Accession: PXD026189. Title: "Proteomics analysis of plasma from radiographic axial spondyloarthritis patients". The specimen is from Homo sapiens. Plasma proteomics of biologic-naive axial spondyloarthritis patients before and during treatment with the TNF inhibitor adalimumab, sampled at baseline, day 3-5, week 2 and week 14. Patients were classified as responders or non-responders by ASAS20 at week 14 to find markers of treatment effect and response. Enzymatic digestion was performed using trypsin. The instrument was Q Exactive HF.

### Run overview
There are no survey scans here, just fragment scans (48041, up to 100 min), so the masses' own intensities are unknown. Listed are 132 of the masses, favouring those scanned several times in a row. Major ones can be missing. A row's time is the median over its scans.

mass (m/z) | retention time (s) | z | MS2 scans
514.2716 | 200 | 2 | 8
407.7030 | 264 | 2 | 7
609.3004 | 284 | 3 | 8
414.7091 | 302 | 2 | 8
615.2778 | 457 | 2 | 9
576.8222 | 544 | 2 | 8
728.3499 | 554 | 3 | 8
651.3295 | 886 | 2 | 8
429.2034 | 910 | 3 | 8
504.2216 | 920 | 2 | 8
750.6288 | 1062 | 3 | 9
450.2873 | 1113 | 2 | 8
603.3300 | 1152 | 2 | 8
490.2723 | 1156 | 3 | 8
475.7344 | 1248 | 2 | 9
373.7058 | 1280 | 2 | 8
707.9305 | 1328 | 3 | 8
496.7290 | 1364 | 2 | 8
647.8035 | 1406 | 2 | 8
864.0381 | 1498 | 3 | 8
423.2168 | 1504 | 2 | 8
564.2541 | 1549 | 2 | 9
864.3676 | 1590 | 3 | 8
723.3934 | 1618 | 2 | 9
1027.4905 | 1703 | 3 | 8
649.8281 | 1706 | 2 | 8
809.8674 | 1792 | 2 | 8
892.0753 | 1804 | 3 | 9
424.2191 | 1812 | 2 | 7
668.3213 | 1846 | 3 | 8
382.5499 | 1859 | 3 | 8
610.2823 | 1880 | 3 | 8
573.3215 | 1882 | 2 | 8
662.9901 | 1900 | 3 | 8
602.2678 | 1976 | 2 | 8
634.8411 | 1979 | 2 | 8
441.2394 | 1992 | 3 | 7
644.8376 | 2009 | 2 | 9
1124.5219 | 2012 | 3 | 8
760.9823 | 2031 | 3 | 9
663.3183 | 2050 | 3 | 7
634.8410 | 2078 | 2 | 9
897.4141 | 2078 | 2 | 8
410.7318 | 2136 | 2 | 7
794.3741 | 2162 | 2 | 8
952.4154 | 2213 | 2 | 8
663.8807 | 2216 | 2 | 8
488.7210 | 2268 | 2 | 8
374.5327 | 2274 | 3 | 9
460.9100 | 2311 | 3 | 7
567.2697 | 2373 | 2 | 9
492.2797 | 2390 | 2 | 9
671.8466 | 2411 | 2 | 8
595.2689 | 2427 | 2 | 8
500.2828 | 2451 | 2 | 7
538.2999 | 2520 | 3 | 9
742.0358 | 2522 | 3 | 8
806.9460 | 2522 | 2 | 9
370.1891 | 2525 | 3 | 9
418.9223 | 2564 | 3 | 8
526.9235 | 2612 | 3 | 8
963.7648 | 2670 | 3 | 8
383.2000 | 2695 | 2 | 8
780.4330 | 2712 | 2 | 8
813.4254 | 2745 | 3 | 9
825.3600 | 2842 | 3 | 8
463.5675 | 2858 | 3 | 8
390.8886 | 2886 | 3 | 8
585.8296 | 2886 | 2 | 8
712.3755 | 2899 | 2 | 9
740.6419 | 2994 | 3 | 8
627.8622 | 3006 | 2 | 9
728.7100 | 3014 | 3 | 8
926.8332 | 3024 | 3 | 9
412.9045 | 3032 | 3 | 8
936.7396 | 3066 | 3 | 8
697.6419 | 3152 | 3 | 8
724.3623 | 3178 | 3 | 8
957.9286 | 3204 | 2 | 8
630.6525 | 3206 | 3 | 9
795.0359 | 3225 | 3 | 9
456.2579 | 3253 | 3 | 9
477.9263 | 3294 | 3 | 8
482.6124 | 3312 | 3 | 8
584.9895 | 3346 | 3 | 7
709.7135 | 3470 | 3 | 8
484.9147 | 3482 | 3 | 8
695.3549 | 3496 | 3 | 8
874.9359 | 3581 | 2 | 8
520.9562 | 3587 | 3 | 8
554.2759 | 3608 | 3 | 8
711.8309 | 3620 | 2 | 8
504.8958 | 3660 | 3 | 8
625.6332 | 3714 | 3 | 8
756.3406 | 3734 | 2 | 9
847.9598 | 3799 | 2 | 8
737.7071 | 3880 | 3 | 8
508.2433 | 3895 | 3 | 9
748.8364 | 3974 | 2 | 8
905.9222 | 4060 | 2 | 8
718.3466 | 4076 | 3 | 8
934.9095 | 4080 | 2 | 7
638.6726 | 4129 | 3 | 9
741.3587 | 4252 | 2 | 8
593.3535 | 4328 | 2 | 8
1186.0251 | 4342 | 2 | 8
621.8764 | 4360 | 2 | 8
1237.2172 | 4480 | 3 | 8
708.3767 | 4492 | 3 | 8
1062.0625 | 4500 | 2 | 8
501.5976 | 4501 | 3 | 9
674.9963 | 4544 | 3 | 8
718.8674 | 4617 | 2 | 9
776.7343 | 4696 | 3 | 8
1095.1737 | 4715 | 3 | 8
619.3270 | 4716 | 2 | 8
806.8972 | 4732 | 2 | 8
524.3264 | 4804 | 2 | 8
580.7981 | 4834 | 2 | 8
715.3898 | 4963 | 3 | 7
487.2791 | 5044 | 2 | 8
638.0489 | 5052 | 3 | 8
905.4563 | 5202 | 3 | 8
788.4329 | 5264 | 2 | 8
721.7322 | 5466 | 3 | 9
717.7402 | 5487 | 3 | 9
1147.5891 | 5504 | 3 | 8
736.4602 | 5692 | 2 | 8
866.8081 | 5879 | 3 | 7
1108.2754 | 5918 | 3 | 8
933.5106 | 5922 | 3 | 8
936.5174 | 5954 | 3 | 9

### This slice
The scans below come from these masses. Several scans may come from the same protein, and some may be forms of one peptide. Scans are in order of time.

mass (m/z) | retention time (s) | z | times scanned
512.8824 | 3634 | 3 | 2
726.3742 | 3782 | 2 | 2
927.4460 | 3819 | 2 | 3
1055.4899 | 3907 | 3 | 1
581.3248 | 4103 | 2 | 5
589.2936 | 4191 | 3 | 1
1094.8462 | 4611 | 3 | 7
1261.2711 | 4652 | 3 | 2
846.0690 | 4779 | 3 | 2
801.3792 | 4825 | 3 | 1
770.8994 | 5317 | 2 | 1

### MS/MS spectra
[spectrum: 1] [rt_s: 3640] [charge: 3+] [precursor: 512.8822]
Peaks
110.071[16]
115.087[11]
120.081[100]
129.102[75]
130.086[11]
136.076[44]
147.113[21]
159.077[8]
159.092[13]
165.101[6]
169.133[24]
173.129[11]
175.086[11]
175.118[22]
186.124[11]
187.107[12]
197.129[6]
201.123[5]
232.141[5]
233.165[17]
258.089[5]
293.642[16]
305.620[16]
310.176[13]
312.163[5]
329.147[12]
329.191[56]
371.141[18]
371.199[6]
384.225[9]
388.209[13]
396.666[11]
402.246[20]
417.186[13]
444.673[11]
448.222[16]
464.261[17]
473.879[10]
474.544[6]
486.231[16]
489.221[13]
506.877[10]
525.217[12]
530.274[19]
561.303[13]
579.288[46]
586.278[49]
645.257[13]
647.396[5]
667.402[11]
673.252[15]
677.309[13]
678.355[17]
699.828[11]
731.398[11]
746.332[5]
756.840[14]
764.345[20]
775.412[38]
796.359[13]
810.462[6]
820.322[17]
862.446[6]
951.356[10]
Candidate peptides: unassigned

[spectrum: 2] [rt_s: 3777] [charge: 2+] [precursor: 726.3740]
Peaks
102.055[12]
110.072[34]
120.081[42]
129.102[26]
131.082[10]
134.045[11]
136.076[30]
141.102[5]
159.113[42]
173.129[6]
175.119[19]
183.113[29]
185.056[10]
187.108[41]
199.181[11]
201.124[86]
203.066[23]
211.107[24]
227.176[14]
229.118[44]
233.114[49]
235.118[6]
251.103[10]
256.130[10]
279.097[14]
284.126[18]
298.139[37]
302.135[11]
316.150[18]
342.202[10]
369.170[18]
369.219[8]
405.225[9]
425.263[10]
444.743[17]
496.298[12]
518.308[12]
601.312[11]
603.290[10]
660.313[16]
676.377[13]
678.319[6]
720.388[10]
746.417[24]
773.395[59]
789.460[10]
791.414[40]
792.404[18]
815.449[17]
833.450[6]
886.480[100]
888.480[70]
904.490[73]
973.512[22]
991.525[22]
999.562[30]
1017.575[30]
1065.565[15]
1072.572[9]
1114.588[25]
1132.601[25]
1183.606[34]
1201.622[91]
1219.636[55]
Candidate peptides: {"EVGTPHGIILDSVD": "99%"}
From: Hemopexin (HPX, P02790)
Assignments:
102.06 → a1
110.07 → immonium H
134.05 → y1
159.11 → int(SV-CO)
185.06 → int(DS-H2O)
187.11 → int(SV)
199.18 → int(II-CO)
201.12 → a2
203.07 → int(DS)
211.11 → b2-H2O
227.18 → int(II)
229.12 → b2
233.11 → y2
235.12 → int(PH)
256.13 → int(GTP)
298.14 → int(LDS-H2O)
302.14 → y3-H2O
316.15 → int(LDS)
342.20 → int(ILD)
405.23 → int(PHGI)
518.31 → int(PHGII)
601.31 → b12-H2O^2
603.29 → b6-H2O
660.31 → b7-H2O
678.32 → b7
773.40 → b8-H2O
886.48 → b9-H2O
904.49 → b9
999.56 → b10-H2O
1017.58 → b10
1065.57 → y10
1114.59 → b11-H2O
1132.60 → b11
1201.62 → b12-H2O
1219.64 → b12

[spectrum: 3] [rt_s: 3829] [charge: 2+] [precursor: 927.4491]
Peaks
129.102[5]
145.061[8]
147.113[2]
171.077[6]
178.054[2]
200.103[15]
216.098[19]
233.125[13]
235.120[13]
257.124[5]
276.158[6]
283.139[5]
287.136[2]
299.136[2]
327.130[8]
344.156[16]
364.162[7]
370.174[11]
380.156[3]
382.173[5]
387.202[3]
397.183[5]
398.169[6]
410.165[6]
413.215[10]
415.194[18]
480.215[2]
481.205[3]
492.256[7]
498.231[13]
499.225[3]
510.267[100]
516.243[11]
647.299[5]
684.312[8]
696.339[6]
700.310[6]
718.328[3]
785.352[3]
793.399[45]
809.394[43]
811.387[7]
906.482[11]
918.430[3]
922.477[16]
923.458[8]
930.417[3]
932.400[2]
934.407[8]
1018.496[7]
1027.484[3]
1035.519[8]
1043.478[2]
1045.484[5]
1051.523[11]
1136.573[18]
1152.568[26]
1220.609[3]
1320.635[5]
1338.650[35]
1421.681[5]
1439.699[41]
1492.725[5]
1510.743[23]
Candidate peptides: {"SGAQATWTELPW[Oxidation]PHEK": "40%", "SGAQATWTELP[Oxidation]WPHEK": "30%"}
Positional isomers that this scan does not fully resolve.
From: Hemopexin (HPX, P02790), if the peptide is right
Assignments (best match):
129.10 → y1-H2O
145.06 → b2
147.11 → y1
200.10 → int(AQ)
216.10 → b3
235.12 → int(PH)
257.12 → int(GAQ)
276.16 → y2
327.13 → b4-NH3
344.16 → b4
364.16 → int(PHE)
387.20 → a5
397.18 → b5-H2O
398.17 → b5-NH3
413.22 → y3
415.19 → b5
492.26 → y4-H2O
498.23 → b6-H2O
510.27 → y4
516.24 → b6
684.31 → b7-H2O
785.35 → b8-H2O
809.39 → y6
811.39 → y13-NH3^2
922.48 → y7
1027.48 → b10-H2O
1051.52 → y8
1152.57 → y9
1320.64 → y10-H2O
1338.65 → y10
1421.68 → y11-H2O
1439.70 → y11
1492.73 → y12-H2O
1510.74 → y12

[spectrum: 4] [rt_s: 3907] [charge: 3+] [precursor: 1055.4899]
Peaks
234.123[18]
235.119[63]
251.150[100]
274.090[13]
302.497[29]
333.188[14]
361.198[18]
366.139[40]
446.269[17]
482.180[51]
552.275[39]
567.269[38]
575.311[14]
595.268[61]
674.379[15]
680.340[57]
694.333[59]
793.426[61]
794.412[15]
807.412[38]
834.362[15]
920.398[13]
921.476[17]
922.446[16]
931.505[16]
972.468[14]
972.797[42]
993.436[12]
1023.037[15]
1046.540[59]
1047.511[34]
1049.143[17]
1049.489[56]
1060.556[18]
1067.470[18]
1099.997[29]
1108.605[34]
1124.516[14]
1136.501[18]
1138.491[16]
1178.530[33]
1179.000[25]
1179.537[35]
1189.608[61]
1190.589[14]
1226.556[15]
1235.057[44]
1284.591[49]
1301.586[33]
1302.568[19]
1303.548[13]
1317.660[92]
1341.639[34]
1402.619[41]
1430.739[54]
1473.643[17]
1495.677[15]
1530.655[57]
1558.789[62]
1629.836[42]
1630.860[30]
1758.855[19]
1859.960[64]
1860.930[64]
Candidate peptides: {"C[Carbamidomethyl]SPHLVLSALTSDNH[Oxidation]GATYAFSGTHYWR": "25%"}
From: Hemopexin (HPX, P02790), if the peptide is right
Assignments:
361.20 → y2
482.18 → b4
567.27 → a5
595.27 → b5
694.33 → b6
807.41 → b7
993.44 → y17^2
1049.49 → p-H2O^3
1060.56 → b10-H2O
1124.52 → y9
1179.54 → y21^2
1402.62 → b26^2
1495.68 → b27^2
1758.86 → b17-H2O

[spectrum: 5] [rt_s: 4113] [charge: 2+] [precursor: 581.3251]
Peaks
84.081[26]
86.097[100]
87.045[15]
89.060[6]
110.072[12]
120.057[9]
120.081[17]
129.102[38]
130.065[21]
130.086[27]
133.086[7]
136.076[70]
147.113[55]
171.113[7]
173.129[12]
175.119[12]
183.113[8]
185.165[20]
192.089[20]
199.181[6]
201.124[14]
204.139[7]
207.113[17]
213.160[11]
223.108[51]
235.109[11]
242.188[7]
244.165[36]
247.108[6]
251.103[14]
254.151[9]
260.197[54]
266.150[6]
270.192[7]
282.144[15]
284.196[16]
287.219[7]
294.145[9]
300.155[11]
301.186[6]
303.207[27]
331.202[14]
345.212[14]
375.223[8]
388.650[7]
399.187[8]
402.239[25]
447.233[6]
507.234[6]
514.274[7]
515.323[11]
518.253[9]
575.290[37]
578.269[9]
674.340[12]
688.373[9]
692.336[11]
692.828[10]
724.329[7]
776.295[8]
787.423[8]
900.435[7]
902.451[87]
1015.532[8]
Candidate peptides: {"RLWW[Dioxidation]LDLK": "45%", "RLW[Dioxidation]WLDLK": "40%"}
Positional isomers that this scan does not fully resolve.
From: Hemopexin (HPX, P02790)
Assignments (best match):
84.08 → immonium K-NH3
86.10 → immonium L/I
129.10 → y1-H2O
130.09 → y1-NH3
147.11 → y1
242.19 → y2-H2O
260.20 → y2
270.19 → b2
375.22 → y3
674.34 → b4
787.42 → b5
902.45 → b6
1015.53 → b7

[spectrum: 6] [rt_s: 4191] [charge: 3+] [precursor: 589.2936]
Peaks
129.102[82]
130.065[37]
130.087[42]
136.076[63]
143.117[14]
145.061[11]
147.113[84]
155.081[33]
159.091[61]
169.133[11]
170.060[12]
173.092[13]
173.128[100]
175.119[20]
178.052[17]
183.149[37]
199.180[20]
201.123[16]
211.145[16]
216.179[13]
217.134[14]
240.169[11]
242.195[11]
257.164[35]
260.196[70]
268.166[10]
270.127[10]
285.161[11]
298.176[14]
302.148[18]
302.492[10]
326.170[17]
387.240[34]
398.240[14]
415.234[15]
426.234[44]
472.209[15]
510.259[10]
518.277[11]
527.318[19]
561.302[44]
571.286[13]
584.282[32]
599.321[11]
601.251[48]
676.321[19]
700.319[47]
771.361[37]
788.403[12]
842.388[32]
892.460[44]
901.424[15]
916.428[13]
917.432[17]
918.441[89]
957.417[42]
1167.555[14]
Candidate peptides: {"FPGIPSPLDAAVEC[Carbamidomethyl]HR": "99%"}
From: Hemopexin (HPX, P02790)
Assignments:
175.12 → y1
217.13 → a2
268.17 → int(PGI)
298.18 → int(IPS)
302.15 → b3
326.17 → int(PLD)
387.24 → a4
415.23 → b4
472.21 → y3
510.26 → int(PSPLD)
584.28 → y10^2
599.32 → b6
601.25 → y4
676.32 → y12^2
700.32 → y5
771.36 → y6
842.39 → y7
957.42 → y8
1167.56 → y10

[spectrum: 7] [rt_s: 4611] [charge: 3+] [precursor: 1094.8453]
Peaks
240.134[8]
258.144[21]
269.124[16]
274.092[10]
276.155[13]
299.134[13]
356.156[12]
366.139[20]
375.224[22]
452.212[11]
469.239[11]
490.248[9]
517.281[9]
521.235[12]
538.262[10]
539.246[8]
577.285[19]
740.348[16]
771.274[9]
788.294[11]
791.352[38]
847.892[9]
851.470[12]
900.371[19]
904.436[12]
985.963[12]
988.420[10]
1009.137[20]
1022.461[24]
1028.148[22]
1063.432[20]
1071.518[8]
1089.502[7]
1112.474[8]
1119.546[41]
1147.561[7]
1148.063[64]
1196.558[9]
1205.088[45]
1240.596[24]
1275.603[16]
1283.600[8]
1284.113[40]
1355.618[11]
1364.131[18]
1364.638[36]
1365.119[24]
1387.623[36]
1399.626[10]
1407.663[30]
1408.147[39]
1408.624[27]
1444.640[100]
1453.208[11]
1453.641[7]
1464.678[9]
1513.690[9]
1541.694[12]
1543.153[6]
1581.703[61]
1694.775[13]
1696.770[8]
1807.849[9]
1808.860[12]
Candidate peptides: {"SLGPNSC[Carbamidomethyl]SANGPGLYLIHGPNLYC[Carbamidomethyl]YSDVEK": "99%"}
From: Hemopexin (HPX, P02790)
Assignments:
240.13 → b3-H2O
258.14 → b3
269.12 → int(GPN)
276.16 → y2
299.13 → int(PNS)
356.16 → int(GPNS)
375.22 → y3
452.21 → b5-NH3
469.24 → b5
490.25 → y4
538.26 → b6-H2O
539.25 → b6-NH3
577.29 → y5
740.35 → y6
791.35 → y13^2
847.89 → y14^2
900.37 → y7
904.44 → y15^2
985.96 → y16^2
988.42 → b10
1009.14 → y27^3
1063.43 → y8
1119.55 → y19^2
1148.06 → y20^2
1196.56 → y21-NH3^2
1205.09 → y21^2
1240.60 → y22^2
1275.60 → y23-NH3^2
1284.11 → y23^2
1355.62 → y24-NH3^2
1364.13 → y24^2
1364.64 → y24^2+i
1387.62 → y11
1407.66 → y25^2
1444.64 → y12
1464.68 → y26^2
1541.69 → y28^2
1581.70 → y13
1694.78 → y14
1807.85 → y15
1808.86 → y15+i

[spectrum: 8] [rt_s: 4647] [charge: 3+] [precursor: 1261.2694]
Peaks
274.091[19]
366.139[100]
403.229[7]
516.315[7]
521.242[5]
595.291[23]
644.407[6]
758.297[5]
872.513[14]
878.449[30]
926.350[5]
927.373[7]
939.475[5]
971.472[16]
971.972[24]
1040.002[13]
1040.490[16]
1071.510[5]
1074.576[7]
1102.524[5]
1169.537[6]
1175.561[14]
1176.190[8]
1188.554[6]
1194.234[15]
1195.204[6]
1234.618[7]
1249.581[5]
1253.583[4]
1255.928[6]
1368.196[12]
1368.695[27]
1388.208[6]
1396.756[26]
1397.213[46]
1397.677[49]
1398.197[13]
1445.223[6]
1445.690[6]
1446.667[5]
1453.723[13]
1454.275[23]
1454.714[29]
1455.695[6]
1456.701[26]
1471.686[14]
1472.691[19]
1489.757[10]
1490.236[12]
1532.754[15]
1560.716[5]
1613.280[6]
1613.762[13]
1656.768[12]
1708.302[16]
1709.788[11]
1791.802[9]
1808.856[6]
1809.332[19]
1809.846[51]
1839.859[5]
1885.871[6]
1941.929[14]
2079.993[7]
Candidate peptides: {"SLGPNSC[Carbamidomethyl]SAN[Deamidated]GPGLYLIHGPNLYC[Carbamidomethyl]YSDVEKLNAAK picked at isotope +1": "45%", "SLGPNSC[Carbamidomethyl]SAN[Deamidated]GPGLYLIHGPN[Deamidated]LYC[Carbamidomethyl]YSDVEKLNAAK": "30%", "SLGPN[Deamidated]SC[Carbamidomethyl]SAN[Deamidated]GPGLYLIHGPNLYC[Carbamidomethyl]YSDVEKLNAAK": "10%"}
From: Hemopexin (HPX, P02790)
Assignments (best match):
403.23 → y4
516.32 → y5
644.41 → y6
872.51 → y8
971.47 → y17^2
971.97 → y17^2+i
1040.00 → y18^2
1074.58 → y10
1102.52 → b22-NH3^2
1194.23 → y33^3
1234.62 → y21^2
1368.20 → y24^2
1368.70 → y24^2+i
1388.21 → y25-NH3^2
1397.68 → y12
1445.22 → y26-H2O^2
1445.69 → y26-NH3^2
1489.76 → y27^2
1560.72 → y13
1613.28 → y29^2
1656.77 → y30^2
1808.86 → b34-H2O^2
1809.33 → b34-NH3^2
1809.85 → b34-NH3^2+i
1839.86 → b18
1941.93 → y17

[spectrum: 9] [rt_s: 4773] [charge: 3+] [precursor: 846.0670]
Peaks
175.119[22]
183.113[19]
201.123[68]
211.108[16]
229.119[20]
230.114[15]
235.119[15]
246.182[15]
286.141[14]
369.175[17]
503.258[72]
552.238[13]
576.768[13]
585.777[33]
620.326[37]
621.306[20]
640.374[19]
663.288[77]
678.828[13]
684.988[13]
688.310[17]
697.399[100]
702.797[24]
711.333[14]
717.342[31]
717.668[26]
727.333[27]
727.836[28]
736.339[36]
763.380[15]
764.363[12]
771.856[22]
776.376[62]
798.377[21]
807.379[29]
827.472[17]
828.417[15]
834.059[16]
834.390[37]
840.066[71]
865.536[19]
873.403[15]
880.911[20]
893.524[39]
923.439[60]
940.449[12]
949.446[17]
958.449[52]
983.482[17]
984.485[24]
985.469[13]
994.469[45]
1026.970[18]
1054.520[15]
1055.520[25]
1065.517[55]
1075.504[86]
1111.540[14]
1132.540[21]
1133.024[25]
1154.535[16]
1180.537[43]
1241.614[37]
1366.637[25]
Candidate peptides: {"EVGTPHGIILDSVDAAFIC[Carbamidomethyl]PGSSR and a calcium ion in place of two protons (+37.947 Da), position not fixed by the fragments": "90%"}
From: Hemopexin (HPX, P02790)
Assignments:
175.12 → y1
201.12 → a2
211.11 → b2-H2O
229.12 → b2
235.12 → int(PH)
286.14 → b3
369.18 → b4-H2O
503.26 → y5
576.77 → b11-H2O^2
585.78 → b11^2
621.31 → b6
663.29 → y6
678.83 → b13^2
727.33 → b14-H2O^2
727.84 → b14-H2O^2+i
736.34 → b14^2
771.86 → b15^2
776.38 → y7
798.38 → b16-H2O^2
807.38 → b16^2
840.07 → p-H2O^3
873.40 → y16^2
880.91 → b17^2
923.44 → y8
949.45 → y18-H2O^2
958.45 → y18^2
994.47 → y9
1026.97 → y19^2
1065.52 → y10
1075.50 → y20^2
1154.54 → y22^2
1180.54 → y11
1366.64 → y13

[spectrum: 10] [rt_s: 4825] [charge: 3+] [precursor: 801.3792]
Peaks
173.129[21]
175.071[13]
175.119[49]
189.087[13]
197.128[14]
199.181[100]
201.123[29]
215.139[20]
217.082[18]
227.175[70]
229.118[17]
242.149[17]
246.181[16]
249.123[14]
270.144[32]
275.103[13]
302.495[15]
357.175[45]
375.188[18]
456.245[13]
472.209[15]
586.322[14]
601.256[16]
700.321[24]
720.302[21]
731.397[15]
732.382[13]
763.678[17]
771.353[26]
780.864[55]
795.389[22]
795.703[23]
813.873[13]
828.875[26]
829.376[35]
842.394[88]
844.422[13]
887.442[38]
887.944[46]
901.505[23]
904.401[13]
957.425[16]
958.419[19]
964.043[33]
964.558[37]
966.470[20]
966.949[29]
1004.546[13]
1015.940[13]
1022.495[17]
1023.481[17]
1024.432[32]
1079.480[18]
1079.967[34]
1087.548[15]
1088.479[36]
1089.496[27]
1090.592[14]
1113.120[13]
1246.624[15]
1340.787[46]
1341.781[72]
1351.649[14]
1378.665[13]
Compared with scan 6, this peptide measures about 636.26 Da heavier. The peaks in common include that scan's y1, y3, y4, y5, y6, y7 and y8.
Candidate peptides: {"LLQDEFPGIPSPLDAAVEC[Carbamidomethyl]HR with a potassium ion in place of a proton (+37.956 Da) (unlocalised)": "90%"}
From: Hemopexin (HPX, P02790)
Assignments:
175.12 → y1
199.18 → a2
227.18 → b2
242.15 → int(AAV)
357.18 → int(LQD)
472.21 → y3
601.26 → y4
700.32 → y5
771.35 → y6
795.39 → p-H2O^3
795.70 → p-NH3^3
842.39 → y7
957.43 → y8
958.42 → y17-NH3^2
966.95 → y17^2
1015.94 → y18-NH3^2
1079.48 → y19-H2O^2
1079.97 → y19-NH3^2
1088.48 → y19^2
1351.65 → y12

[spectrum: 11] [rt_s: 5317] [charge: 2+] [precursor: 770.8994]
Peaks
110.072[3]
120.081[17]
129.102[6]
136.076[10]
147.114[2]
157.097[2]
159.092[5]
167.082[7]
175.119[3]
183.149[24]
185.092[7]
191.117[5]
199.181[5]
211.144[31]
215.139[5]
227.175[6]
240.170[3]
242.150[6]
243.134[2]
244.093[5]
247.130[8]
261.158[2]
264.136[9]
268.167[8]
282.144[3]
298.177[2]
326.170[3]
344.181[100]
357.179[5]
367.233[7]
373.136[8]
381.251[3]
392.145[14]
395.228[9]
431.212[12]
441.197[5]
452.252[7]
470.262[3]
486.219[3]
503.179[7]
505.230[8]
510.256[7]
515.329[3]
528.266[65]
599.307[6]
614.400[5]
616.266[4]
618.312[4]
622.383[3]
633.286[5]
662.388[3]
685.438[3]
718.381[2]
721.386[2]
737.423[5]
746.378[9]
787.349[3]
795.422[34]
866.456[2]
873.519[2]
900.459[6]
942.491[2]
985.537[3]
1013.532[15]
Candidate peptides: {"LLQDEFPGIPSPLD": "99%"}
From: Hemopexin (HPX, P02790)
Assignments:
120.08 → immonium F
157.10 → int(PS-CO)
167.08 → int(PS-H2O)
183.15 → int(IP-CO)
185.09 → int(PS)
199.18 → a2
211.14 → int(IP)
227.18 → b2
242.15 → int(LQ)
244.09 → int(QD)
247.13 → y2
264.14 → int(PSP-H2O)
268.17 → int(PGI)
282.14 → int(PSP)
298.18 → int(IPS)
326.17 → y3-H2O
344.18 → y3
357.18 → int(LQD)
373.14 → int(QDE)
392.15 → int(DEF)
395.23 → int(IPSP)
431.21 → y4
452.25 → b4-H2O
470.26 → b4
486.22 → int(LQDE)
510.26 → y5-H2O
528.27 → y5
599.31 → b5
718.38 → a6
746.38 → b6
795.42 → y8
900.46 → b8
942.49 → y9
985.54 → a9
1013.53 → b9

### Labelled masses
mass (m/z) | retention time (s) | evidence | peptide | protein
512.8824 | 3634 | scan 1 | unlabelled | -
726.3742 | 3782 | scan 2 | EVGTPHGIILDSVD | HPX
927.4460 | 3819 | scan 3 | SGAQATWTELPW[Oxidation]PHEK (only a guess) | HPX, if the peptide is right
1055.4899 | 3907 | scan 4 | C[Carbamidomethyl]SPHLVLSALTSDNH[Oxidation]GATYAFSGTHYWR (only a guess) | HPX, if the peptide is right
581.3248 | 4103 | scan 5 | RLWW[Dioxidation]LDLK (site uncertain) | HPX
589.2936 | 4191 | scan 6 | FPGIPSPLDAAVEC[Carbamidomethyl]HR | HPX
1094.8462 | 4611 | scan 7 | SLGPNSC[Carbamidomethyl]SANGPGLYLIHGPNLYC[Carbamidomethyl]YSDVEK | HPX
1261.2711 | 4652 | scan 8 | SLGPNSC[Carbamidomethyl]SAN[Deamidated]GPGLYLIHGPNLYC[Carbamidomethyl]YSDVEKLNAAK picked at isotope +1 (modification uncertain) | HPX
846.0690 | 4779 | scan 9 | EVGTPHGIILDSVDAAFIC[Carbamidomethyl]PGSSR, carrying a calcium ion in place of two protons (+37.947 Da) at an undetermined site | HPX
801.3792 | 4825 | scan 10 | LLQDEFPGIPSPLDAAVEC[Carbamidomethyl]HR + a potassium ion in place of a proton (+37.956 Da) (site open) | HPX
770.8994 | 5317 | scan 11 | LLQDEFPGIPSPLD | HPX

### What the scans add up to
- Scans 2, 5, 6, 7, 8, 9, 10 and 11: 8 peptides of Hemopexin (HPX, P02790). These scans cover residues 131-151, 348-371, 379-386 and 412-446 of its 462 residues. Scans 3 and 4 may belong here too.